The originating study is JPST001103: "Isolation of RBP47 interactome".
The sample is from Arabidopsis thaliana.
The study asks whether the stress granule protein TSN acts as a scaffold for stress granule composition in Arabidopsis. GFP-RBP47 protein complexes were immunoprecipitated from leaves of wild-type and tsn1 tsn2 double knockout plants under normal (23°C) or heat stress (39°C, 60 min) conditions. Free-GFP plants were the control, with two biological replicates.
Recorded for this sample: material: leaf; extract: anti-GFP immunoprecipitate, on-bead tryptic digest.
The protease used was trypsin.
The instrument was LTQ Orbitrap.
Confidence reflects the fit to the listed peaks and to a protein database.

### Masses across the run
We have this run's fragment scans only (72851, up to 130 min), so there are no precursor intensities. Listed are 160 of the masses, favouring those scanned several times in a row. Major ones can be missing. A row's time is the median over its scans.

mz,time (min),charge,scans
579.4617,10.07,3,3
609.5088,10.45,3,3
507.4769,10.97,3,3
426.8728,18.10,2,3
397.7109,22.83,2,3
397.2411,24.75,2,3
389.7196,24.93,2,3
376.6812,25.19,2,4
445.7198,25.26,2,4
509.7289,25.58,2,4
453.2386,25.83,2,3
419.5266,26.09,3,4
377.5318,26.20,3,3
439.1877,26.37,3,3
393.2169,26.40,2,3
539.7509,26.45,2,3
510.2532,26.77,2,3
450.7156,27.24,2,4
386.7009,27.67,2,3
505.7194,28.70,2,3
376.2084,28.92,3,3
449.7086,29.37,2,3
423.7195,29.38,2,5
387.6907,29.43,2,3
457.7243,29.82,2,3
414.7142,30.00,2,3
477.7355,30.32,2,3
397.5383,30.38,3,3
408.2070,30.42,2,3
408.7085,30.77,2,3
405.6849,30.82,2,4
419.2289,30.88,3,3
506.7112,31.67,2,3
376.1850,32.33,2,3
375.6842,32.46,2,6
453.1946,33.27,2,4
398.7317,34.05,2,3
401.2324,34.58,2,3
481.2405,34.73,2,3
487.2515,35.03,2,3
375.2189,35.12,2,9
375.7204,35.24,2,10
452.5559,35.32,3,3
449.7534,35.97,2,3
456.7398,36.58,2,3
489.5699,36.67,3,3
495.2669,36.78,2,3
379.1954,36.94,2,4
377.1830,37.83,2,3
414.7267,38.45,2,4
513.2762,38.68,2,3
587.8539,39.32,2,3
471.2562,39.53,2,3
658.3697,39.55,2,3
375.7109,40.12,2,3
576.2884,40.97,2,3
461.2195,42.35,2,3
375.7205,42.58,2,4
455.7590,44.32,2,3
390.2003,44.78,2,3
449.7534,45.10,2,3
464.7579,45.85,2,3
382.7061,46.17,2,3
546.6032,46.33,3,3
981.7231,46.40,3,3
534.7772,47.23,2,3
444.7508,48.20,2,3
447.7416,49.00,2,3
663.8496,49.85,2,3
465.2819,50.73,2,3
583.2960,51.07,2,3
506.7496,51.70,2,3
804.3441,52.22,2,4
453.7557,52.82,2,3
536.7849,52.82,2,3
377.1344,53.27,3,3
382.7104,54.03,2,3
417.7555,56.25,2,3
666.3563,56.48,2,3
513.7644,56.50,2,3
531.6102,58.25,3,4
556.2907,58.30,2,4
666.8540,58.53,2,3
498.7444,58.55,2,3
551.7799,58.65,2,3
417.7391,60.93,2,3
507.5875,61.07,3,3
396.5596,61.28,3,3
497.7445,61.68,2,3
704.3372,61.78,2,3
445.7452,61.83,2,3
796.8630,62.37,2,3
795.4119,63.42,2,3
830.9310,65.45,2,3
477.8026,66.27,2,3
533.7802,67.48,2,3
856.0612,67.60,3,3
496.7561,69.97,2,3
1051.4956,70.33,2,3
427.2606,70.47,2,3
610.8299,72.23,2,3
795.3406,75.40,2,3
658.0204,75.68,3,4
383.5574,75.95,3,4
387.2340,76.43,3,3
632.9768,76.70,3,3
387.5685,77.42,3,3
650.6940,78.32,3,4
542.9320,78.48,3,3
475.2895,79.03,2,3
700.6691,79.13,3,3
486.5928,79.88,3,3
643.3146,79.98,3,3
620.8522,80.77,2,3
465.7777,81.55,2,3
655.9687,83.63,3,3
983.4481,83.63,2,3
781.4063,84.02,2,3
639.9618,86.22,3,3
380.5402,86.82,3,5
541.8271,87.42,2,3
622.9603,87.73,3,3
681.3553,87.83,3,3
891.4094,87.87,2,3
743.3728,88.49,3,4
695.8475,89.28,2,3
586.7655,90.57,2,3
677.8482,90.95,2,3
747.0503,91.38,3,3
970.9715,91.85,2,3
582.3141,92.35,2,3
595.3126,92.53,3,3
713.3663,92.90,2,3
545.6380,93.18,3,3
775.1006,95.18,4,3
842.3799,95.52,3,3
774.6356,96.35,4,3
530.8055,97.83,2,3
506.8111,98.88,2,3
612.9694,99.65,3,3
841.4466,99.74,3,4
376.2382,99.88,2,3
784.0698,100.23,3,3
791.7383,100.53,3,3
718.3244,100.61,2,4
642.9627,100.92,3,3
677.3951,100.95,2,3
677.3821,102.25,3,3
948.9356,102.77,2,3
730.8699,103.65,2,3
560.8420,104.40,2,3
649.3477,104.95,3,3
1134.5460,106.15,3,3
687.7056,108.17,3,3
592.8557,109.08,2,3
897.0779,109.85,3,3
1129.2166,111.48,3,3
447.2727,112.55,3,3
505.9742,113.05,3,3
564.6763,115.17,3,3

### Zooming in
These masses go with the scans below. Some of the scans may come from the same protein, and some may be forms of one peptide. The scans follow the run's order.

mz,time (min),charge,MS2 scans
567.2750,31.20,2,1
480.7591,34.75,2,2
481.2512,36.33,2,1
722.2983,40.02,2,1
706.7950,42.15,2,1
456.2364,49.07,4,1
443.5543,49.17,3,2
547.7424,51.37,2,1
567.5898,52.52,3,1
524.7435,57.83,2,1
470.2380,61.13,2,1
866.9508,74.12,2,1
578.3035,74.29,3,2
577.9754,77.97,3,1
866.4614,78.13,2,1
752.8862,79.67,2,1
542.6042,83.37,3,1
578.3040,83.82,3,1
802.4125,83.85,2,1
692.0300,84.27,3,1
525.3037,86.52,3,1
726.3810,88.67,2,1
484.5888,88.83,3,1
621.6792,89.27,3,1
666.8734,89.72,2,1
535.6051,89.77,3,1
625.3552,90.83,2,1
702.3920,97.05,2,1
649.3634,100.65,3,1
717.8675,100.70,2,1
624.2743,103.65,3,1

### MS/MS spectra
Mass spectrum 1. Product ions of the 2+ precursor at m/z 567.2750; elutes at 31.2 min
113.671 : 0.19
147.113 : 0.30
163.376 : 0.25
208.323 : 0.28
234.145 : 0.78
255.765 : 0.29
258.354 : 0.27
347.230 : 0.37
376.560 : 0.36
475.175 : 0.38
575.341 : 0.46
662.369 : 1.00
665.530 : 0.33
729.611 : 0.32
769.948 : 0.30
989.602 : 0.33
Annotated peaks: 147.11: y1 +K, 234.15: y2 +S, 347.23: y3 +I, 575.34: y5 +EV, 662.37: y6 +S
ID: GGDNQSEVISK (prob. 0.95)
Source protein: Protein VASCULAR ASSOCIATED DEATH 1, chloroplastic (VAD1, F4HVW5)

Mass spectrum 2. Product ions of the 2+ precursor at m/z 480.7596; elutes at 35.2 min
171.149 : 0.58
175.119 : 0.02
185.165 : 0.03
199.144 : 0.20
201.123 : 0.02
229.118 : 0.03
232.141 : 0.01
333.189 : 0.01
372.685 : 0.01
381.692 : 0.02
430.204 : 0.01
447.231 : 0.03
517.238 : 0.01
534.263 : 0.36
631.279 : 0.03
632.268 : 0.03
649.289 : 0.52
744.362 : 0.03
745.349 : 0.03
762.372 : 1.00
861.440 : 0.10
Annotated peaks: 175.12: y1 +R, 232.14: y2 +G, 333.19: y3 +T, 447.23: y4 +N, 534.26: y5 +S, 649.29: y6 +D, 762.37: y7 +I, 381.69: y7²⁺, 861.44: y8 +V, 199.14: b2 +VV, 430.20: y4-NH3, 517.24: y5-NH3, 631.28: y6-H2O, 632.27: y6-NH3, 744.36: y7-H2O, 745.35: y7-NH3, 372.69: y7-H2O²⁺, 171.15: a2, 201.12: ID-CO internal, 229.12: ID internal
ID: VVIDSNTGR (prob. 0.99)
Source protein: Polyadenylate-binding protein RBP47B (RBP47B, Q0WW84) (or a close relative)

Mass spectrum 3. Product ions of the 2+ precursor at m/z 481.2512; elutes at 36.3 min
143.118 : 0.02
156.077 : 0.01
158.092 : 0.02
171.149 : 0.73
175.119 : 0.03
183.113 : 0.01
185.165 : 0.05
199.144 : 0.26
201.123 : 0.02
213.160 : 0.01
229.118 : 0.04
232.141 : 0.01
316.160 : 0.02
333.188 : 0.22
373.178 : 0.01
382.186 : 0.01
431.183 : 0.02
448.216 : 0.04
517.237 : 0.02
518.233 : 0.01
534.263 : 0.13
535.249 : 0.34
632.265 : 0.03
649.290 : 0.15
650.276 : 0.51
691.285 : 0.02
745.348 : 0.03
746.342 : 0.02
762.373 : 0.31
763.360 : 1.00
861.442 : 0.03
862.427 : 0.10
Compared with scan 2, this peptide measures about 0.98 Da heavier. The peaks in common include that scan's b2, y1, y2 and y3. Shifted by that mass, divided by the ion's charge: scan 2's y4 to 448.22, y5 to 535.25, y6 to 650.28, y7 to 763.36, y7²⁺ to 382.19.
Annotated peaks: 175.12: y1 +R, 232.14: y2 +G, 333.19: y3 +T, 448.22: y4 +N(deam), 535.25: y5 +S, 650.28: y6 +D, 763.36: y7 +I, 382.19: y7²⁺, 862.43: y8 +V, 199.14: b2 +VV, 158.09: y1-NH3, 316.16: y3-NH3, 517.24: y5-H2O, 632.27: y6-H2O, 745.35: y7-H2O, 373.18: y7-H2O²⁺, 171.15: a2, 185.17: VI-CO internal, 201.12: ID-CO internal, 213.16: VI internal, 229.12: ID internal
ID: VVIDSN(deam)TGR (prob. 0.99)
Source protein: Polyadenylate-binding protein RBP47B (RBP47B, Q0WW84) (or a close relative)

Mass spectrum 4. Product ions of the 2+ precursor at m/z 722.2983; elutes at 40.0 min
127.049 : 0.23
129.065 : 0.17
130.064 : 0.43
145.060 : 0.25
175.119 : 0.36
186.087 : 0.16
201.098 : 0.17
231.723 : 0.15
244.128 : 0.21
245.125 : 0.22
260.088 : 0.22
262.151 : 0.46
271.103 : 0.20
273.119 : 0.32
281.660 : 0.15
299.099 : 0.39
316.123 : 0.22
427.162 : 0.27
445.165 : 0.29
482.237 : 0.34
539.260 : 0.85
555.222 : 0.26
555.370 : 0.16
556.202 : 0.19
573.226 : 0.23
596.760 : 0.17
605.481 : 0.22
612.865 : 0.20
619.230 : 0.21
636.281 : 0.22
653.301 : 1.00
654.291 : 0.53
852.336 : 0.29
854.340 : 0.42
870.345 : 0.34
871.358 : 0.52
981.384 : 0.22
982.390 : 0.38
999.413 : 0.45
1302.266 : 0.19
Annotated peaks: 175.12: y1 +R, 262.15: y2 +S, 482.24: y4 +GY, 539.26: y5 +G, 653.30: y6 +N, 871.36: y7 +W(diox), 999.41: y8 +Q, 636.28: y11²⁺ +SGQ, 260.09: b3 +GDS, 445.17: b5 +GQ, 573.23: b6 +Q, 245.13: y2-NH3, 854.34: y7-NH3, 982.39: y8-NH3, 299.10: b4-H2O, 427.16: b5-H2O, 555.22: b6-H2O, 556.20: b6-NH3, 145.06: a2, 186.09: GQ internal, 273.12: SGQ internal
ID: GDSGQQW(diox)NGGYSR (prob. 0.90)
Source protein: Polyadenylate-binding protein RBP47B (RBP47B, Q0WW84)

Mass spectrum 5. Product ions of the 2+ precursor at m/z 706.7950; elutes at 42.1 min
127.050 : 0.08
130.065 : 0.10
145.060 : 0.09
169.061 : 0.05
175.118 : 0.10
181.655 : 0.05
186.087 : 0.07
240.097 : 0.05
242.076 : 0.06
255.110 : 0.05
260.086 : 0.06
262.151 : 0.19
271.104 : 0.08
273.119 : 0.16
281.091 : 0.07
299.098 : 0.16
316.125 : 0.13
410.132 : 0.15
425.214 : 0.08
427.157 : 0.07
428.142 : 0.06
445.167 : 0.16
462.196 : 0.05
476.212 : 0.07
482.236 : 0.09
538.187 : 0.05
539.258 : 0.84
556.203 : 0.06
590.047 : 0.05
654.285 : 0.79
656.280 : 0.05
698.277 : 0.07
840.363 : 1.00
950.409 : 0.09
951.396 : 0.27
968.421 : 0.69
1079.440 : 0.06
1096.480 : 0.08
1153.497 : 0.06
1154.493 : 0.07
Against scan 4, this peptide measures about 31.01 Da lighter. Recurring here: scan 4's b3, b5, y1, y2, y4 and y5. Moved by the same mass: that scan's y7 to 840.36, y8 to 968.42.
Annotated peaks: 175.12: y1 +R, 262.15: y2 +S, 425.21: y3 +Y, 482.24: y4 +G, 539.26: y5 +G, 654.29: y6 +N(deam), 840.36: y7 +W, 968.42: y8 +Q, 1096.48: y9 +Q, 1153.50: y10 +G, 260.09: b3 +GDS, 445.17: b5 +GQ, 950.41: y8-H2O, 951.40: y8-NH3, 242.08: b3-H2O, 299.10: b4-H2O, 427.16: b5-H2O, 428.14: b5-NH3, 556.20: b6-NH3, 145.06: a2, 698.28: precursor-NH3²⁺, 186.09: GQ internal, 255.11: SGQ-H2O internal, 273.12: SGQ internal, 1154.49: y10 iso1
ID: GDSGQQWN(deam)GGYSR (prob. 0.99)
Source protein: Polyadenylate-binding protein RBP47B (RBP47B, Q0WW84)

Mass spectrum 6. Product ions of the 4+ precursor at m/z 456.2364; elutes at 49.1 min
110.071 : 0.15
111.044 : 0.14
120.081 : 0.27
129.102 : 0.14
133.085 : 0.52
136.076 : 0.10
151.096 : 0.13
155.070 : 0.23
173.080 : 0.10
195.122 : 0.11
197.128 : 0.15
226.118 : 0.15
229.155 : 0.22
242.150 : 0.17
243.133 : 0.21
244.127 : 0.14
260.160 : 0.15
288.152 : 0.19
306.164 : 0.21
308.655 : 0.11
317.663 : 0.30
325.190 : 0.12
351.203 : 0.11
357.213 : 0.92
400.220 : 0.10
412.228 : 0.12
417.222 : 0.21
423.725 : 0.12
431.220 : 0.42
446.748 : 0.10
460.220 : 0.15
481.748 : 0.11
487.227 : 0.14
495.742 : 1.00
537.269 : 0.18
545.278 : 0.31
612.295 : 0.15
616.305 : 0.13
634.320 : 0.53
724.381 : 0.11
Annotated peaks: 351.20: y3 +GFK, 537.27: y5 +GE, 634.32: y6 +P, 317.66: y6²⁺, 724.38: b7, 431.22: b8²⁺ +H, 495.74: b9²⁺ +E, 545.28: b10²⁺ +V, 129.10: y1-H2O, 616.31: y6-H2O, 308.66: y6-H2O²⁺, 487.23: b9-NH3²⁺, 197.13: VP internal, 110.07: imm(H), 120.08: imm(F)
ID: SQSRPPAHEVVPGEGFK (prob. 0.90)
Source protein: Nucleolar GTP-binding protein 1 (At1g50920, Q9C6I8)

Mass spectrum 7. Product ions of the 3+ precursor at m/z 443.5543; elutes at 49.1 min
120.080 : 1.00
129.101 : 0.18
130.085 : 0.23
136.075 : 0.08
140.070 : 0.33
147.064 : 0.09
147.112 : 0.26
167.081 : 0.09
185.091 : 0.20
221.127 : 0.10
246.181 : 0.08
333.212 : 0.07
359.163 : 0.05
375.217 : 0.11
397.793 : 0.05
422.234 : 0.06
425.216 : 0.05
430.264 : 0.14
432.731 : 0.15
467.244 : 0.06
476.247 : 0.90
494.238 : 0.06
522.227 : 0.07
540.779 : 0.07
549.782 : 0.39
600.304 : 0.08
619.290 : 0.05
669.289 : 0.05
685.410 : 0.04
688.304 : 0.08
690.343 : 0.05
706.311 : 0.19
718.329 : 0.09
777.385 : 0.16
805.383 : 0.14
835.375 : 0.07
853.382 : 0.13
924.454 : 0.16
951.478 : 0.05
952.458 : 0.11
Annotated peaks: 147.11: y1 +K, 246.18: y2 +V, 333.21: y3 +S, 430.26: y4 +P, 375.22: y6²⁺ +RY, 432.73: y7²⁺ +D, 951.48: y8 +S, 476.25: y8²⁺, 549.78: y9²⁺ +F, 600.30: y10²⁺ +T, 129.10: y1-H2O, 130.09: y1-NH3, 467.24: y8-H2O²⁺, 540.78: y9-H2O²⁺, 167.08: PS-H2O internal, 185.09: PS internal, 359.16: SDR internal, 522.23: SDRY internal, 120.08: imm(F), 136.08: imm(Y)
ID: ETFSDRYPSVK (prob. 0.99)
Source protein: Polyadenylate-binding protein RBP47B (RBP47B, Q0WW84)

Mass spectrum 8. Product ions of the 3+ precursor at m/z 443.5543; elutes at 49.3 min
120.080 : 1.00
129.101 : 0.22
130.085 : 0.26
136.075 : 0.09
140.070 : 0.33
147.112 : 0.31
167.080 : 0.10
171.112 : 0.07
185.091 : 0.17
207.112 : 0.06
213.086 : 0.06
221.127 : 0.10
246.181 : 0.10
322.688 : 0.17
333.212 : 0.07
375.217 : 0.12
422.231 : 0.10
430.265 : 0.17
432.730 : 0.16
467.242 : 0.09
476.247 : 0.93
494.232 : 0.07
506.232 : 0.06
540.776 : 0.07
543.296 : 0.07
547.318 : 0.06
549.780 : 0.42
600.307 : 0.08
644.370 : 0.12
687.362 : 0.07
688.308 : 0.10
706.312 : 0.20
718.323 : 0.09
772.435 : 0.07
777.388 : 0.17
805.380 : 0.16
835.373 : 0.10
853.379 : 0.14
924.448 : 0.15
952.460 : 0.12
The same precursor as scan 7 and at about the same time. The peaks in common include that scan's y2, y3, y4, y6²⁺, y7²⁺, y8²⁺, y9²⁺ and y10²⁺.
Annotated peaks: 147.11: y1 +K, 246.18: y2 +V, 333.21: y3 +S, 430.27: y4 +P, 375.22: y6²⁺ +RY, 432.73: y7²⁺ +D, 476.25: y8²⁺ +S, 549.78: y9²⁺ +F, 600.31: y10²⁺ +T, 129.10: y1-H2O, 130.09: y1-NH3, 467.24: y8-H2O²⁺, 540.78: y9-H2O²⁺, 213.09: b2-H2O, 167.08: PS-H2O internal, 185.09: PS internal, 506.23: FSDR internal, 120.08: imm(F), 136.08: imm(Y)
ID: ETFSDRYPSVK (prob. 0.99)
Source protein: Polyadenylate-binding protein RBP47B (RBP47B, Q0WW84)

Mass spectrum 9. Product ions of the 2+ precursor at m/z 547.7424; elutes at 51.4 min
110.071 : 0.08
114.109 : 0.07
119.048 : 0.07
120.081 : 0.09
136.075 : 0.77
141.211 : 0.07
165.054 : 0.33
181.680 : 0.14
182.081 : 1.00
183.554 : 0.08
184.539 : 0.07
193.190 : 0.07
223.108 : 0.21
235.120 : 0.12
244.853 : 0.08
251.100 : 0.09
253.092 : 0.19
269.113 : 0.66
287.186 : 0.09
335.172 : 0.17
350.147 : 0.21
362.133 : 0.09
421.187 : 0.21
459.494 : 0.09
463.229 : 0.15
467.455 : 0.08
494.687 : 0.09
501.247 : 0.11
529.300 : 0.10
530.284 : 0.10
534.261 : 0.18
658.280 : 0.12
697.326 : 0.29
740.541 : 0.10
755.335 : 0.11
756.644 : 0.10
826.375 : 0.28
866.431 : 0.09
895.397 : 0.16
Annotated peaks: 182.08: y1 +Y, 269.11: y2 +S, 421.19: b4, 534.26: b5 +L, 697.33: b6 +Y, 826.38: b7 +E, 251.10: y2-H2O, 895.40: b8-H2O, 235.12: PH internal, 253.09: HD internal, 350.15: PHD internal, 463.23: PHDL internal, 755.34: PHDLYE internal, 110.07: imm(H), 136.08: imm(Y)
ID: APHDLYESY (prob. 0.99)
Source protein: Endoplasmin homolog (HSP90-7, Q9STX5)

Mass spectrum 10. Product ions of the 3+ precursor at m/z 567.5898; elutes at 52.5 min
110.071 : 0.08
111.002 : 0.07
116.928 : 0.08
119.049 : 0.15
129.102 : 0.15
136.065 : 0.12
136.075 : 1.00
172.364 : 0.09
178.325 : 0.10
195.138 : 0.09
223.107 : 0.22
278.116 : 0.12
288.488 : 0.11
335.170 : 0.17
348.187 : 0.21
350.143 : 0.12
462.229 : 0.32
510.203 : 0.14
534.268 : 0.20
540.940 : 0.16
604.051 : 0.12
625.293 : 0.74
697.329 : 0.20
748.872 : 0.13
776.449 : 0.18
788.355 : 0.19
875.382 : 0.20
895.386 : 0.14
Compared with scan 9, this peptide measures about 606.28 Da heavier. The peaks in common include that scan's b5 and b6. Shifted by that mass: that scan's y1 to 788.36 (y6 here), y2 to 875.38 (y7 here).
Annotated peaks: 348.19: y3 +SNK, 462.23: y4 +N, 625.29: y5 +Y, 788.36: y6 +Y, 875.38: y7 +S, 534.27: b5, 697.33: b6 +Y, 129.10: y1-H2O, 223.11: y4-NH3²⁺, 895.39: b8-H2O, 350.14: PHD internal, 110.07: imm(H), 136.08: imm(Y)
ID: APHDLYESYYNSNK (prob. 0.99)
Source protein: Endoplasmin homolog (HSP90-7, Q9STX5)

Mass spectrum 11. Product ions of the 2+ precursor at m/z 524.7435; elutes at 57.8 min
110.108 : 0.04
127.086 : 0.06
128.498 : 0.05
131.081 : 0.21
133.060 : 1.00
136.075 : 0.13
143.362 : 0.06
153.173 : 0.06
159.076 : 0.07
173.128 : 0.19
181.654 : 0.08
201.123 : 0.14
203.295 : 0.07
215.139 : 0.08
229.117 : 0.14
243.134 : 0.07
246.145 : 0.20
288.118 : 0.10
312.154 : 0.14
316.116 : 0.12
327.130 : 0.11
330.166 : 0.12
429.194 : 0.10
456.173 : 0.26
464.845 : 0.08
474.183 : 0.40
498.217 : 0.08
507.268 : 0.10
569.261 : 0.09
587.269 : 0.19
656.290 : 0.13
Annotated peaks: 133.06: y1 +N, 246.15: y2 +L, 159.08: b2 +SA, 288.12: b3 +E, 474.18: b5 +DA, 587.27: b6 +I, 229.12: y2-NH3, 456.17: b5-H2O, 569.26: b6-H2O, 131.08: a2, 173.13: SL-CO internal, 201.12: SL internal, 215.14: IE-CO internal, 243.13: IE internal, 312.15: IES-H2O internal, 316.12: AED internal, 330.17: IES internal, 429.19: EDAI internal
ID: SAEDAIESLN (prob. 0.99)
Source protein: Polyadenylate-binding protein RBP47B (RBP47B, Q0WW84)

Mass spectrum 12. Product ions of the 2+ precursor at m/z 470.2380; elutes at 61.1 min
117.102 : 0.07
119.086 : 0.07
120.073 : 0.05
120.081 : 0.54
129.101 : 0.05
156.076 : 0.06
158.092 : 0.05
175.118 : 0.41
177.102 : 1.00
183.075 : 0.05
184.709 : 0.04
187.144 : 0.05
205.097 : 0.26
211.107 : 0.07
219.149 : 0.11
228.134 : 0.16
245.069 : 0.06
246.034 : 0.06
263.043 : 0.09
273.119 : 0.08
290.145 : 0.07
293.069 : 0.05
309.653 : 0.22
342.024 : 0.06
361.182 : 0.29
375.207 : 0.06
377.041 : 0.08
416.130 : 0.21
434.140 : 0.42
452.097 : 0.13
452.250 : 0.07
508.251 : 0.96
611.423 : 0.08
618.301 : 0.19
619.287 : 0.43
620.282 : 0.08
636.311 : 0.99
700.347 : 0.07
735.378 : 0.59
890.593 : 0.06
Annotated peaks: 175.12: y1 +R, 290.15: y2 +D, 361.18: y3 +A, 508.25: y4 +F, 636.31: y5 +Q, 735.38: y6 +V, 205.10: b2 +GF, 158.09: y1-NH3, 273.12: y2-NH3, 618.30: y5-H2O, 619.29: y5-NH3, 309.65: y5-H2O²⁺, 177.10: a2, 228.13: VQ internal, 120.08: imm(F)
ID: GFVQFADR (prob. 0.99)
Source protein: Polyadenylate-binding protein RBP47B (RBP47B, Q0WW84)

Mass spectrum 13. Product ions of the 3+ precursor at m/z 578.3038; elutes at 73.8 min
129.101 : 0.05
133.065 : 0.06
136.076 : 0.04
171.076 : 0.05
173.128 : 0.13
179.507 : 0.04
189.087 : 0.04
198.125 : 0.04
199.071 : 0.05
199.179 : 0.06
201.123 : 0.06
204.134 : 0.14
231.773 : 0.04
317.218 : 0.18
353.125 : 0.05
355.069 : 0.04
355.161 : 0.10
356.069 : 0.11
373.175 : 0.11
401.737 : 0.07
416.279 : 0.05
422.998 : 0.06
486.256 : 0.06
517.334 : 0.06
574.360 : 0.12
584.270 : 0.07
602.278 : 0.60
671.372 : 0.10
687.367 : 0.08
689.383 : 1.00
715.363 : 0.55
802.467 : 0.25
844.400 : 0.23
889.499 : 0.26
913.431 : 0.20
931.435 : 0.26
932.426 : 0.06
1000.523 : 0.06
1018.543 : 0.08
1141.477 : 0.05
Annotated peaks: 204.13: y2 +GK, 317.22: y3 +I, 517.33: y5 +TV, 574.36: y6 +G, 689.38: y7 +N(deam), 802.47: y8 +L, 401.74: y8²⁺, 889.50: y9 +S, 1018.54: y10 +E, 602.28: b6, 715.36: b7 +I, 844.40: b8 +E, 931.44: b9 +S, 129.10: y1-H2O, 671.37: y7-H2O, 1000.52: y10-H2O, 198.13: b2-H2O, 584.27: b6-H2O, 913.43: b9-H2O, 687.37: a7, 173.13: SL-CO internal, 201.12: SL internal, 373.18: SLN(deam)G internal
ID: KSAEDAIESLN(deam)GTVIGK (prob. 0.99)
Source protein: Polyadenylate-binding protein RBP47B (RBP47B, Q0WW84)

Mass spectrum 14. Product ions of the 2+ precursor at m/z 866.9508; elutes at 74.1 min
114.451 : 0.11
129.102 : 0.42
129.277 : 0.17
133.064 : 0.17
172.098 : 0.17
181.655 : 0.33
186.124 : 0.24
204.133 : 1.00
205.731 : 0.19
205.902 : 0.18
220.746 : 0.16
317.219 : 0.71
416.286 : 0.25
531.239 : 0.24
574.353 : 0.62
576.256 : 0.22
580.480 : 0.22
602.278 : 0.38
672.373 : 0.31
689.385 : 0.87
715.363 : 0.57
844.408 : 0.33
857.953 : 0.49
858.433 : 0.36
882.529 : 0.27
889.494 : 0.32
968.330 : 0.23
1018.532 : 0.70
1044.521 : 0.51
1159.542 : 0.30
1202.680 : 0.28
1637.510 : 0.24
The same neutral mass as scan 13, in a different charge state and at about the same time. Shared peaks include scan 13's b7, b8, y2, y3, y6, y7, y9 and y10.
Annotated peaks: 204.13: y2 +GK, 317.22: y3 +I, 416.29: y4 +V, 574.35: y6 +GT, 689.39: y7 +N(deam), 889.49: y9 +SL, 1018.53: y10 +E, 1202.68: y12 +AI, 531.24: b5, 602.28: b6 +A, 715.36: b7 +I, 844.41: b8 +E, 1044.52: b10 +SL, 1159.54: b11 +N(deam), 129.10: y1-H2O, 186.12: y2-H2O, 857.95: precursor-H2O²⁺, 858.43: precursor-NH3²⁺
ID: KSAEDAIESLN(deam)GTVIGK (prob. 0.99)
Source protein: Polyadenylate-binding protein RBP47B (RBP47B, Q0WW84)

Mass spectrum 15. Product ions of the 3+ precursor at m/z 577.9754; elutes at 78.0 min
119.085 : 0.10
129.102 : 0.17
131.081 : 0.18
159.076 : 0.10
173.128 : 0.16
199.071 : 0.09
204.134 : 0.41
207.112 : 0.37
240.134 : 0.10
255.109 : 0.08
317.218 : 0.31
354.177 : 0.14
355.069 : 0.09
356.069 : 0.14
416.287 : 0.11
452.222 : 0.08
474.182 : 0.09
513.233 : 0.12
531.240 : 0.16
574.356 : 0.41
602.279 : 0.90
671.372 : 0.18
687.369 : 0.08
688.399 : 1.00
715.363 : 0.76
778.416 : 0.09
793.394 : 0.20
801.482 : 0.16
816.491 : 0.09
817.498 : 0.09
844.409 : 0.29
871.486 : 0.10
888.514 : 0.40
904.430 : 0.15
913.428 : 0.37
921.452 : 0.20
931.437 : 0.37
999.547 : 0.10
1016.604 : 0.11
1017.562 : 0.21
Relative to scan 14, this peptide measures about 0.98 Da lighter. The peaks in common include that scan's b5, b6, b7, b8, y2, y3, y4 and y6. Shifted by that mass: that scan's y7 to 688.40, y9 to 888.51, y10 to 1017.56.
Annotated peaks: 204.13: y2 +GK, 317.22: y3 +I, 416.29: y4 +V, 574.36: y6 +GT, 688.40: y7 +N, 801.48: y8 +L, 888.51: y9 +S, 1017.56: y10 +E, 531.24: b5, 602.28: b6 +A, 715.36: b7 +I, 844.41: b8 +E, 931.44: b9 +S, 129.10: y1-H2O, 671.37: y7-NH3, 871.49: y9-NH3, 999.55: y10-H2O, 513.23: b5-H2O, 913.43: b9-H2O, 687.37: a7, 131.08: SA-CO internal, 159.08: SA internal
ID: KSAEDAIESLNGTVIGK (prob. 0.99)
Source protein: Polyadenylate-binding protein RBP47B (RBP47B, Q0WW84)

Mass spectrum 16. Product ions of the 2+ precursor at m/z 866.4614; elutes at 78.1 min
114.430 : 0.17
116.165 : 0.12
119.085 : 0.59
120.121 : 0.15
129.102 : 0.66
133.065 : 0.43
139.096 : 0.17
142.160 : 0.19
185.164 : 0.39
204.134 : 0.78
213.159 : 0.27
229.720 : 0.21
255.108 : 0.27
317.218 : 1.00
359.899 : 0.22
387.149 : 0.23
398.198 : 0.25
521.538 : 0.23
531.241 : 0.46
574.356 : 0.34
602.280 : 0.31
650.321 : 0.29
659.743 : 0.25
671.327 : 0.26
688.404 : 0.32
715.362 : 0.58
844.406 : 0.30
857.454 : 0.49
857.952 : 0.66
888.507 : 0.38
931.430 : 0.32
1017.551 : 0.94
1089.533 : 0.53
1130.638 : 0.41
The same neutral mass as scan 15, at another charge and at about the same time. The peaks in common include that scan's b8, b9, y2, y3, y6, y7, y9 and y10.
Annotated peaks: 204.13: y2 +GK, 317.22: y3 +I, 574.36: y6 +GTV, 688.40: y7 +N, 888.51: y9 +SL, 1017.55: y10 +E, 1130.64: y11 +I, 531.24: b5, 602.28: b6 +A, 715.36: b7 +I, 844.41: b8 +E, 931.43: b9 +S, 129.10: y1-H2O, 398.20: b4-H2O, 857.45: precursor-H2O²⁺, 857.95: precursor-NH3²⁺, 185.16: VI-CO internal, 213.16: VI internal, 387.15: AEDA internal
ID: KSAEDAIESLNGTVIGK (prob. 0.99)
Source protein: Polyadenylate-binding protein RBP47B (RBP47B, Q0WW84)

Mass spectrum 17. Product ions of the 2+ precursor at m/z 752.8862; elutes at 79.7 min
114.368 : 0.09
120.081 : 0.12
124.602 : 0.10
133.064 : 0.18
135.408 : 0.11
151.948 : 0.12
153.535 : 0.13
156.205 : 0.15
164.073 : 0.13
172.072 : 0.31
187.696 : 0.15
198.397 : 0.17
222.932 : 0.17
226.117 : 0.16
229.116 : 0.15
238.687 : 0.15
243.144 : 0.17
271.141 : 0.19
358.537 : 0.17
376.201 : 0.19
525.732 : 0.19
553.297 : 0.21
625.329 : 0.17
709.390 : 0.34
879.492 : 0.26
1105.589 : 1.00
Annotated peaks: 709.39: y6, 879.49: y8 +AV, 1105.59: y10 +PE, 553.30: y10²⁺, 172.07: b2 +GN, 271.14: b3 +V, 243.14: a3, 120.08: imm(F)
ID: GNVEPEAVFQTVSK (prob. 0.90)
Source protein: Copper transport protein CCH (CCH, O82089)

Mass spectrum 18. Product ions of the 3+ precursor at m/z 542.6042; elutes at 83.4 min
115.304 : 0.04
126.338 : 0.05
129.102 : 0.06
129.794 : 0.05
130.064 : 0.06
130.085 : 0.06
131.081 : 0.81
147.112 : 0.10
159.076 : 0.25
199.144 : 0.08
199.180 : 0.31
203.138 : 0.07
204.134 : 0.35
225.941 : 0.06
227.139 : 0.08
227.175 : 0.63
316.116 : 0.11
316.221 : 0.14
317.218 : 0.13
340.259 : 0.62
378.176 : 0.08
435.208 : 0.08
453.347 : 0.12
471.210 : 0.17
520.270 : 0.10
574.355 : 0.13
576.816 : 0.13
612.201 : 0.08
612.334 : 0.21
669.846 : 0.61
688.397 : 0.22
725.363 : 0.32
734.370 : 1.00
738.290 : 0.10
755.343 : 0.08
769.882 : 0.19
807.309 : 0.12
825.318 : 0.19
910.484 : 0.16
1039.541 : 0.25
Relative to scan 15, the neutral mass is about 106.11 Da lighter. Shared peaks include that scan's y2, y3, y6 and y7. Moved by the same mass: scan 15's b8 to 738.29 (b7 here), b9 to 825.32 (b8 here).
Annotated peaks: 147.11: y1 +K, 204.13: y2 +G, 317.22: y3 +I, 574.36: y6 +GTV, 688.40: y7 +N, 1039.54: y10 +E(na)SL, 520.27: y10²⁺, 576.82: y11²⁺ +I, 612.33: y12²⁺ +A, 669.85: y13²⁺ +D, 734.37: y14²⁺ +E, 769.88: y15²⁺ +A, 159.08: b2 +SA, 738.29: b7, 825.32: b8 +S, 129.10: y1-H2O, 130.09: y1-NH3, 725.36: y14-H2O²⁺, 807.31: b8-H2O, 131.08: a2
ID: SAEDAIESLNGTVIGK with a sodium ion in place of a proton (+21.982 Da); the site is not settled (prob. 0.90)
Source protein: Polyadenylate-binding protein RBP47B (RBP47B, Q0WW84)

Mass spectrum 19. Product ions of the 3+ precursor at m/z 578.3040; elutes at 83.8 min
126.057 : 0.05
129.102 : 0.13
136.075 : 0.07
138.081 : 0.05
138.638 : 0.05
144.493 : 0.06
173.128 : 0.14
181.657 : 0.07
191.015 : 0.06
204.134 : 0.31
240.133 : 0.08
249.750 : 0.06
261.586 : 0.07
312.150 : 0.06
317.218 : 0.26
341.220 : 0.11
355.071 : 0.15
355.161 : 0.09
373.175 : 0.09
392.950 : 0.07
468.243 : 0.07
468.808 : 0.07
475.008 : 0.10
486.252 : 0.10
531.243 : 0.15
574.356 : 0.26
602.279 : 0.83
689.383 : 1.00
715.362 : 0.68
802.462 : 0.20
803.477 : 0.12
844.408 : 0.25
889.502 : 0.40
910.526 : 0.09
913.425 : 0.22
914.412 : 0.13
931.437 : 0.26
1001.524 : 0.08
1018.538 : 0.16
The same precursor as scan 13, but 10 min later. Shared peaks include that scan's b9, y2, y3, y6, y7, y8, y9 and y10.
Annotated peaks: 204.13: y2 +GK, 317.22: y3 +I, 574.36: y6 +GTV, 689.38: y7 +N(deam), 802.46: y8 +L, 889.50: y9 +S, 1018.54: y10 +E, 531.24: b5, 602.28: b6 +A, 715.36: b7 +I, 844.41: b8 +E, 931.44: b9 +S, 129.10: y1-H2O, 1001.52: y10-NH3, 913.43: b9-H2O, 914.41: b9-NH3
ID: KSAEDAIESLN(deam)GTVIGK (prob. 0.99)
Source protein: Polyadenylate-binding protein RBP47B (RBP47B, Q0WW84)

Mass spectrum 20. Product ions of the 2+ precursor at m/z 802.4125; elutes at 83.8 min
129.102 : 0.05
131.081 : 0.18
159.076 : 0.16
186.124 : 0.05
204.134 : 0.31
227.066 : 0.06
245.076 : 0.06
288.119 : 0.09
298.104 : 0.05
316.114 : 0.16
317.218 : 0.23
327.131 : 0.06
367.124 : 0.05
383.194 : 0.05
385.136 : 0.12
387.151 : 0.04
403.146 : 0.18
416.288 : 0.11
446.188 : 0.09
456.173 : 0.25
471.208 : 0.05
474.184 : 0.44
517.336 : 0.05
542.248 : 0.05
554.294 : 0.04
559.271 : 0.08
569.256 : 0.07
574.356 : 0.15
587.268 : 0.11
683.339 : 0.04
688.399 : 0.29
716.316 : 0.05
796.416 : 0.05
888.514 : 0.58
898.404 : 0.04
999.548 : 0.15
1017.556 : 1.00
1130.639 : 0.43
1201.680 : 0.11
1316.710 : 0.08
Against scan 18, the neutral mass is about 21.98 Da lighter. Shared peaks include scan 18's b2, y2, y3, y6 and y7. Shifted by that mass: that scan's b7 to 716.32, y10 to 1017.56.
Annotated peaks: 204.13: y2 +GK, 317.22: y3 +I, 416.29: y4 +V, 517.34: y5 +T, 574.36: y6 +G, 688.40: y7 +N, 888.51: y9 +SL, 1017.56: y10 +E, 1130.64: y11 +I, 1201.68: y12 +A, 1316.71: y13 +D, 159.08: b2 +SA, 288.12: b3 +E, 403.15: b4 +D, 474.18: b5 +A, 587.27: b6 +I, 716.32: b7 +E, 129.10: y1-H2O, 186.12: y2-H2O, 999.55: y10-H2O, 385.14: b4-H2O, 456.17: b5-H2O, 569.26: b6-H2O, 131.08: a2, 446.19: a5, 559.27: a6, 227.07: ED-H2O internal, 245.08: ED internal, 298.10: AED-H2O internal, 316.11: AED internal, 387.15: AEDA internal
ID: SAEDAIESLNGTVIGK (prob. 0.99)
Source protein: Polyadenylate-binding protein RBP47B (RBP47B, Q0WW84)

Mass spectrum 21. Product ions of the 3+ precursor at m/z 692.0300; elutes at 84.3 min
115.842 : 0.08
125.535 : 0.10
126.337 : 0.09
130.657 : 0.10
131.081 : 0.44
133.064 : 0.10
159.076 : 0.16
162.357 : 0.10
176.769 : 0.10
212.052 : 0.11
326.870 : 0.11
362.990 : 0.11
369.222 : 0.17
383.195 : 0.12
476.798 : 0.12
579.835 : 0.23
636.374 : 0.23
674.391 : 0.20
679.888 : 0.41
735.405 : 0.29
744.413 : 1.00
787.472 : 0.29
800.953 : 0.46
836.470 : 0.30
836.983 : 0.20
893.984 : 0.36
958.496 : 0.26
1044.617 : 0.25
Against scan 20, the neutral mass is about 470.26 Da heavier. The peaks in common include that scan's b2. Moved by the same mass: that scan's y2 to 674.39 (y6 here), y3 to 787.47 (y7 here), y6 to 1044.62 (y10 here).
Annotated peaks: 674.39: y6, 787.47: y7 +I, 1044.62: y10 +GTV, 579.84: y11²⁺ +N, 636.37: y12²⁺ +L, 679.89: y13²⁺ +S, 744.41: y14²⁺ +E, 800.95: y15²⁺ +I, 836.47: y16²⁺ +A, 893.98: y17²⁺ +D, 958.50: y18²⁺ +E, 159.08: b2 +SA, 735.41: y14-H2O²⁺, 131.08: a2
ID: SAEDAIESLNGTVIGKNTVR (prob. 0.99)
Source protein: Polyadenylate-binding protein RBP47B (RBP47B, Q0WW84)

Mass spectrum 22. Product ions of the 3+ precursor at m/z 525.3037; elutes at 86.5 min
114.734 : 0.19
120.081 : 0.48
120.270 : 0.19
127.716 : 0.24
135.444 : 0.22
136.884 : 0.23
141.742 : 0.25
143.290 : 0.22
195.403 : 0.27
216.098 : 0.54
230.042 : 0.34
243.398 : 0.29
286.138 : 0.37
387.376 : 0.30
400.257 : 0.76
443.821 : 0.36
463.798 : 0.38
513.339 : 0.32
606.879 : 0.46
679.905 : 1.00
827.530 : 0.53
Annotated peaks: 400.26: y4, 513.34: y5 +I, 827.53: y8 +SVK, 463.80: y9²⁺ +V, 679.91: y13²⁺, 216.10: b2 +SQ, 286.14: GEV internal, 120.08: imm(F)
ID: SQFGEVVSVKIPVGK (prob. 0.90)
Source protein: Polyadenylate-binding protein RBP47B (RBP47B, Q0WW84)

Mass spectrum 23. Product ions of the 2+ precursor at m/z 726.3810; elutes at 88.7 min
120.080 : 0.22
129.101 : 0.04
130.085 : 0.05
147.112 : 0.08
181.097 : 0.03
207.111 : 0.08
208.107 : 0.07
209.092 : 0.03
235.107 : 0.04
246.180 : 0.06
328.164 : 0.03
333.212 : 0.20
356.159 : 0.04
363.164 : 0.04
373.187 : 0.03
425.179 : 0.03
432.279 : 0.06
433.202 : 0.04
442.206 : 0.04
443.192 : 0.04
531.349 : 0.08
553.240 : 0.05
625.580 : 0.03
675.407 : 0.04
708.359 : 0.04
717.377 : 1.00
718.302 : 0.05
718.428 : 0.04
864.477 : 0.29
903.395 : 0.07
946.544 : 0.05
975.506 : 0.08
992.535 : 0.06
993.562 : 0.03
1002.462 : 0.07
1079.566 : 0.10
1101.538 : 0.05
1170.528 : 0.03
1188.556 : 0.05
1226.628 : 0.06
Annotated peaks: 147.11: y1 +K, 246.18: y2 +V, 333.21: y3 +S, 432.28: y4 +V, 531.35: y5 +V, 864.48: y8 +FGE, 992.54: y9 +Q, 1079.57: y10 +S, 1226.63: y11 +F, 373.19: b3 +QPF, 129.10: y1-H2O, 130.09: y1-NH3, 975.51: y9-NH3, 208.11: b2-H2O, 209.09: b2-NH3, 356.16: b3-NH3, 442.21: b4-H2O, 443.19: b4-NH3, 903.40: b8-H2O, 1002.46: b9-H2O, 1101.54: b10-H2O, 1188.56: b11-H2O, 717.38: precursor-H2O²⁺, 207.11: FS-CO internal, 235.11: FS internal, 363.16: FSQ internal, 433.20: FGEV internal, 120.08: imm(F)
ID: QPFSQFGEVVSVK (prob. 0.99)
Source protein: Polyadenylate-binding protein RBP47B (RBP47B, Q0WW84)

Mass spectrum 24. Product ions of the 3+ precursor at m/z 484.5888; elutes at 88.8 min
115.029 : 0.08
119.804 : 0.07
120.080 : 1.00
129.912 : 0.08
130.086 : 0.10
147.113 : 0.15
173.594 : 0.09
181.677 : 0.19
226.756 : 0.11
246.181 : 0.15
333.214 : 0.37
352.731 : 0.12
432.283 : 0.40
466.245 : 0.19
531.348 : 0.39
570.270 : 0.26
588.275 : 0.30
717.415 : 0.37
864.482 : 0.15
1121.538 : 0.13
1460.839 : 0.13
Same neutral mass as scan 23, in a different charge state and at about the same time. Recurring here: scan 23's y1, y2, y3, y4, y5 and y8.
Annotated peaks: 147.11: y1 +K, 246.18: y2 +V, 333.21: y3 +S, 432.28: y4 +V, 531.35: y5 +V, 717.42: y7 +GE, 864.48: y8 +F, 588.28: b5, 130.09: y1-NH3, 570.27: b5-H2O, 120.08: imm(F)
ID: QPFSQFGEVVSVK (prob. 0.99)
Source protein: Polyadenylate-binding protein RBP47B (RBP47B, Q0WW84)

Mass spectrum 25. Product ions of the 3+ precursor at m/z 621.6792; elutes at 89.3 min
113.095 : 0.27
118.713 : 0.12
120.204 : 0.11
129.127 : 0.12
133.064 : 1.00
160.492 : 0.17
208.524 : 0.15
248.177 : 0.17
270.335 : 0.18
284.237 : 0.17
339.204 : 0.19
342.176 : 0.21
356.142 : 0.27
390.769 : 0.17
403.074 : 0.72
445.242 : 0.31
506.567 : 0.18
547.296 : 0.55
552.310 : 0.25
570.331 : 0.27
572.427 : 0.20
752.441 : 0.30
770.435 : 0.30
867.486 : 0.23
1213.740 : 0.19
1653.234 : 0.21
Annotated peaks: 342.18: y3 +HVS, 547.30: y10²⁺, 570.33: b6, 770.44: b8 +VT, 867.49: b9 +P, 552.31: b6-H2O, 356.14: PEE internal
ID: SGKPVTVTPEEGILIHVS (prob. 0.60) or none of these (prob. 0.40)
Source protein: Histone deacetylase HDT1 (HDT1, Q9FVE6), if the peptide is right

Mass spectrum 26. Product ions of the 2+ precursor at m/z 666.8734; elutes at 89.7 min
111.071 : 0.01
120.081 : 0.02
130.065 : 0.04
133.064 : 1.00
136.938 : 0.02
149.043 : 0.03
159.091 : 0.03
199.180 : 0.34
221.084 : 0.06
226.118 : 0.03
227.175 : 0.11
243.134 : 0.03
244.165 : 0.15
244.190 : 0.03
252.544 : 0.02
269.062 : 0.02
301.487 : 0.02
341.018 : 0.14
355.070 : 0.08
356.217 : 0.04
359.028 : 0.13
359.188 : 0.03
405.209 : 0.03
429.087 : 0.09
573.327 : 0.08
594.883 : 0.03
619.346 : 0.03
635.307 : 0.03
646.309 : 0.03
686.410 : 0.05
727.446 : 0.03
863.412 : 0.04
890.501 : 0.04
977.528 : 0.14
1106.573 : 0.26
Annotated peaks: 244.17: y2 +PK, 359.19: y3 +D, 573.33: y5 +LT, 686.41: y6 +I, 890.50: y8 +GF, 977.53: y9 +S, 1106.57: y10 +E, 227.18: b2 +LI, 356.22: b3 +E, 199.18: a2, 120.08: imm(F)
ID: LIESGFILTDPK (prob. 0.50) or LIESGFLLTDPK (prob. 0.50)
Source protein: Endoplasmin homolog (HSP90-7, Q9STX5)

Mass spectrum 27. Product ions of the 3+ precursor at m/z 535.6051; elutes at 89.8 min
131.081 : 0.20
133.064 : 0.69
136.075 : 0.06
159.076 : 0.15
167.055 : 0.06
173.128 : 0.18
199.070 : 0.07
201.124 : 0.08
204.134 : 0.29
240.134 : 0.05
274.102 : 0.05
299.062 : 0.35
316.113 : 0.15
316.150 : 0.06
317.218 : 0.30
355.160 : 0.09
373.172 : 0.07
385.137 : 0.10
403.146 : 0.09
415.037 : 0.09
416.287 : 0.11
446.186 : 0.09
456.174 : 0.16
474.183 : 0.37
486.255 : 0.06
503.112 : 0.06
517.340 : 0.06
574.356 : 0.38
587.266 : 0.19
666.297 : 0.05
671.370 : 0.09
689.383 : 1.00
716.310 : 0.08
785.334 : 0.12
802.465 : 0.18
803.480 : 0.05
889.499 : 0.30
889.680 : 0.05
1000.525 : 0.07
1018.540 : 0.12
Against scan 20, this peptide measures about 0.98 Da heavier. Shared peaks include scan 20's b4, b5, b6, b7, y2, y3, y4 and y6. Moved by the same mass: scan 20's y7 to 689.38, y9 to 889.50, y10 to 1018.54.
Annotated peaks: 204.13: y2 +GK, 317.22: y3 +I, 416.29: y4 +V, 574.36: y6 +GT, 689.38: y7 +N(deam), 802.47: y8 +L, 889.50: y9 +S, 1018.54: y10 +E, 159.08: b2 +SA, 403.15: b4 +ED, 474.18: b5 +A, 587.27: b6 +I, 716.31: b7 +E, 671.37: y7-H2O, 1000.53: y10-H2O, 385.14: b4-H2O, 456.17: b5-H2O, 785.33: b8-H2O, 131.08: a2, 446.19: a5, 173.13: SL-CO internal, 201.12: SL internal, 274.10: N(deam)GT internal, 316.11: AED internal, 316.15: SLN(deam) internal, 373.17: SLN(deam)G internal
ID: SAEDAIESLN(deam)GTVIGK (prob. 0.99)
Source protein: Polyadenylate-binding protein RBP47B (RBP47B, Q0WW84)

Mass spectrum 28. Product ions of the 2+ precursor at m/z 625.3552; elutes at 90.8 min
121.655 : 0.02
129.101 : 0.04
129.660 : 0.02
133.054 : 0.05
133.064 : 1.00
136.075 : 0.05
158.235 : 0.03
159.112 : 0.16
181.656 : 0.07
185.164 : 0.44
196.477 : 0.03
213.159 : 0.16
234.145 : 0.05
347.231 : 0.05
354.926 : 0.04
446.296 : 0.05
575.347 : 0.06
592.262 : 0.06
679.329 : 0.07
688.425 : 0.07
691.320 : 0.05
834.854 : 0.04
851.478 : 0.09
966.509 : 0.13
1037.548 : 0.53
Annotated peaks: 234.15: y2 +SK, 347.23: y3 +I, 446.30: y4 +V, 575.35: y5 +E, 688.43: y6 +I, 851.48: y7 +Y, 966.51: y8 +D, 1037.55: y9 +A, 213.16: b2 +LV, 129.10: y1-H2O, 185.16: a2, 136.08: imm(Y)
ID: LVADYIEVISK (prob. 0.99)
Source protein: Endoplasmin homolog (HSP90-7, Q9STX5)

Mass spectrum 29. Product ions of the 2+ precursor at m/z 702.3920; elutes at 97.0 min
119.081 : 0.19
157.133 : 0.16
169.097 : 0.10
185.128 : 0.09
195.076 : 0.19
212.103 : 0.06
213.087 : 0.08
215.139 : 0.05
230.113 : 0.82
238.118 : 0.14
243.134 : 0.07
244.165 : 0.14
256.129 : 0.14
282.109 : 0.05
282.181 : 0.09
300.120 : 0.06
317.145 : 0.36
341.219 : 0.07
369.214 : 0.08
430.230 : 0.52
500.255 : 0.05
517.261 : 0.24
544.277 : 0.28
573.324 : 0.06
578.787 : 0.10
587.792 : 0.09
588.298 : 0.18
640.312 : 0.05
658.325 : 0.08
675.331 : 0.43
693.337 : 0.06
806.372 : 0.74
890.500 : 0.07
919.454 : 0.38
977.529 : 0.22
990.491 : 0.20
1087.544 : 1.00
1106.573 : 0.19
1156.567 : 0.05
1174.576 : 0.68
Annotated peaks: 244.17: y2 +PK, 573.32: y5 +LTD, 890.50: y8 +GFI, 977.53: y9 +S, 1106.57: y10 +E, 185.13: b2 +AL, 157.13: a2
ID: ALIESGFILTDPK (prob. 0.45) or ALIESGFLLTDPK (prob. 0.45) or none of these (prob. 0.10)
Source protein: Endoplasmin homolog (HSP90-7, Q9STX5)

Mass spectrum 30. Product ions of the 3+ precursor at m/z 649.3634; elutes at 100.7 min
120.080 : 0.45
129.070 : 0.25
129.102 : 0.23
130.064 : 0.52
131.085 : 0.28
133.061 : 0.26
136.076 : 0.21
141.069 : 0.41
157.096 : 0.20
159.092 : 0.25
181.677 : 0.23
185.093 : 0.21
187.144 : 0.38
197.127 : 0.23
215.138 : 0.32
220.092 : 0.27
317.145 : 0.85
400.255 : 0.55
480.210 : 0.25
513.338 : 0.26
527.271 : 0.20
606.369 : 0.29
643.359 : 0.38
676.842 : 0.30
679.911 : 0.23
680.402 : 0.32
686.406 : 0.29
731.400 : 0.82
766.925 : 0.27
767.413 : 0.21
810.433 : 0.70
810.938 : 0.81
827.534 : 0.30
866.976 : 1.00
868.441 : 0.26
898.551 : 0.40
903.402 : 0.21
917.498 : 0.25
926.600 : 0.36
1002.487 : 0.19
Against scan 22, the neutral mass is about 372.18 Da heavier. Recurring here: scan 22's y4, y5, y8 and y13²⁺.
Annotated peaks: 400.26: y4, 513.34: y5 +I, 827.53: y8 +SVK, 926.60: y9 +V, 606.37: y12²⁺ +GEV, 679.91: y13²⁺ +F, 129.10: y1-H2O, 903.40: b8-H2O, 643.36: precursor-H2O³⁺, 120.08: imm(F)
ID: QPFSQFGEVVSVKIPVGK (prob. 0.90)
Source protein: Polyadenylate-binding protein RBP47B (RBP47B, Q0WW84)

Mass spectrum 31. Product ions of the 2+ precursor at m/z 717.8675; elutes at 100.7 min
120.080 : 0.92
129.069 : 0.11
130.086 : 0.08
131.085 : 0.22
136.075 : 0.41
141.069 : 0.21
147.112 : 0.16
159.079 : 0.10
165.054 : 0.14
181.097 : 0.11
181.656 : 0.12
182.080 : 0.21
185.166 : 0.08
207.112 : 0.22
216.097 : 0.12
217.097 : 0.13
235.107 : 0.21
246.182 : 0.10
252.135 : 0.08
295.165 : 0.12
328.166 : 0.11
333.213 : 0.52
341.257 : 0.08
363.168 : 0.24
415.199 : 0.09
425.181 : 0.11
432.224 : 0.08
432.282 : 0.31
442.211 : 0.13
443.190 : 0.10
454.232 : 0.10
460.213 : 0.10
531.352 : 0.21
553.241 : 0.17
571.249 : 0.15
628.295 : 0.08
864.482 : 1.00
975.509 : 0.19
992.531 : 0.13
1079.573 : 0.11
Relative to scan 24, the neutral mass is about 17.02 Da lighter. Recurring here: that scan's y1, y2, y3, y4, y5 and y8. Shifted by that mass: that scan's b5 to 571.25.
Annotated peaks: 147.11: y1 +K, 246.18: y2 +V, 333.21: y3 +S, 432.28: y4 +V, 531.35: y5 +V, 864.48: y8 +FGE, 992.53: y9 +Q, 1079.57: y10 +S, 443.19: b4, 571.25: b5 +Q, 130.09: y1-NH3, 975.51: y9-NH3, 425.18: b4-H2O, 553.24: b5-H2O, 181.10: a2, 328.17: a3, 415.20: a4, 207.11: FS-CO internal, 216.10: SQ internal, 217.10: FS-H2O internal, 235.11: FS internal, 363.17: FSQ internal, 120.08: imm(F)
ID: (pyro)-QPFSQFGEVVSVK (prob. 0.99)
Source protein: Polyadenylate-binding protein RBP47B (RBP47B, Q0WW84)

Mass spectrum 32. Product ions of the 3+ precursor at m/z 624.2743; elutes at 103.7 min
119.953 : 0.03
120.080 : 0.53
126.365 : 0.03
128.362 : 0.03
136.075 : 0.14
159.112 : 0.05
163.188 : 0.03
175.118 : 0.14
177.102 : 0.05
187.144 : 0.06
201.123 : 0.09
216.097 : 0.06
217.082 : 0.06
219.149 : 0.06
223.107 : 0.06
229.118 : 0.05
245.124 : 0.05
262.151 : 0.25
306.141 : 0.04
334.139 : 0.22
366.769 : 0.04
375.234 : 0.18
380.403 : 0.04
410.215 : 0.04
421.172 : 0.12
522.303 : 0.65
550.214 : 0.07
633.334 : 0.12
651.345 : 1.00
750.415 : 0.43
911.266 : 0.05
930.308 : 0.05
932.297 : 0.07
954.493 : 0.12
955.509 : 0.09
Annotated peaks: none
ID: unknown

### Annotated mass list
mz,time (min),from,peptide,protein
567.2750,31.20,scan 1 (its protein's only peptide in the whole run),GGDNQSEVISK,VAD1 (rests on one peptide)
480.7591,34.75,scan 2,VVIDSNTGR,RBP47B (or a close relative)
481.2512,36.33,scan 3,VVIDSN(deam)TGR,RBP47B (or a close relative)
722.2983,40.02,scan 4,GDSGQQW(diox)NGGYSR,RBP47B
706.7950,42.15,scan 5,GDSGQQWN(deam)GGYSR,RBP47B
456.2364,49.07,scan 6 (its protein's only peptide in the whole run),SQSRPPAHEVVPGEGFK,At1g50920 (rests on one peptide)
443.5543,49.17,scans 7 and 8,ETFSDRYPSVK,RBP47B
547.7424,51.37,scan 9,APHDLYESY,HSP90-7
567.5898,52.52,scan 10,APHDLYESYYNSNK,HSP90-7
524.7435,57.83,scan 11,SAEDAIESLN,RBP47B
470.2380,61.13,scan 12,GFVQFADR,RBP47B
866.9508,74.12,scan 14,KSAEDAIESLN(deam)GTVIGK,RBP47B
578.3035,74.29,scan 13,KSAEDAIESLN(deam)GTVIGK,RBP47B
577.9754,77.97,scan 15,KSAEDAIESLNGTVIGK,RBP47B
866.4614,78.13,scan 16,KSAEDAIESLNGTVIGK,RBP47B
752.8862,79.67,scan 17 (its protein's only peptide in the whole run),GNVEPEAVFQTVSK,CCH (rests on one peptide)
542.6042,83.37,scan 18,SAEDAIESLNGTVIGK + a sodium ion in place of a proton (+21.982 Da) (site open),RBP47B
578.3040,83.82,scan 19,KSAEDAIESLN(deam)GTVIGK,RBP47B
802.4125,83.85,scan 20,SAEDAIESLNGTVIGK,RBP47B
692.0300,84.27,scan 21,SAEDAIESLNGTVIGKNTVR,RBP47B
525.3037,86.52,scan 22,SQFGEVVSVKIPVGK,RBP47B
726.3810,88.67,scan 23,QPFSQFGEVVSVK,RBP47B
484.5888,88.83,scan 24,QPFSQFGEVVSVK,RBP47B
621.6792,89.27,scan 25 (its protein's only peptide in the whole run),SGKPVTVTPEEGILIHVS (uncertain),"HDT1, if the peptide is right (rests on one peptide)"
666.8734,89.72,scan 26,LIESGFILTDPK (I or L uncertain),HSP90-7
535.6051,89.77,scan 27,SAEDAIESLN(deam)GTVIGK,RBP47B
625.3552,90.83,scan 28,LVADYIEVISK,HSP90-7
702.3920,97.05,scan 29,ALIESGFILTDPK (I or L uncertain),HSP90-7
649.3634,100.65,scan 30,QPFSQFGEVVSVKIPVGK,RBP47B
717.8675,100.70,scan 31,(pyro)-QPFSQFGEVVSVK,RBP47B
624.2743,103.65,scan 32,unknown,-

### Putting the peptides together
- Scans 2, 3, 4, 5, 7, 8, 11, 12, 13, 14, 15, 16, 18, 19, 20, 21, 22, 23, 24, 27, 30 and 31: 11 peptides of Polyadenylate-binding protein RBP47B (RBP47B, Q0WW84). These scans cover residues 220-230, 234-242, 339-356, 359-387 and 400-412 of its 435 residues. 1 of the peptides could also come from a close relative.
- Scans 9, 10, 26, 28 and 29: 5 peptides of Endoplasmin homolog (HSP90-7, Q9STX5). These scans cover residues 204-214, 400-413 and 744-756 of its 823 residues.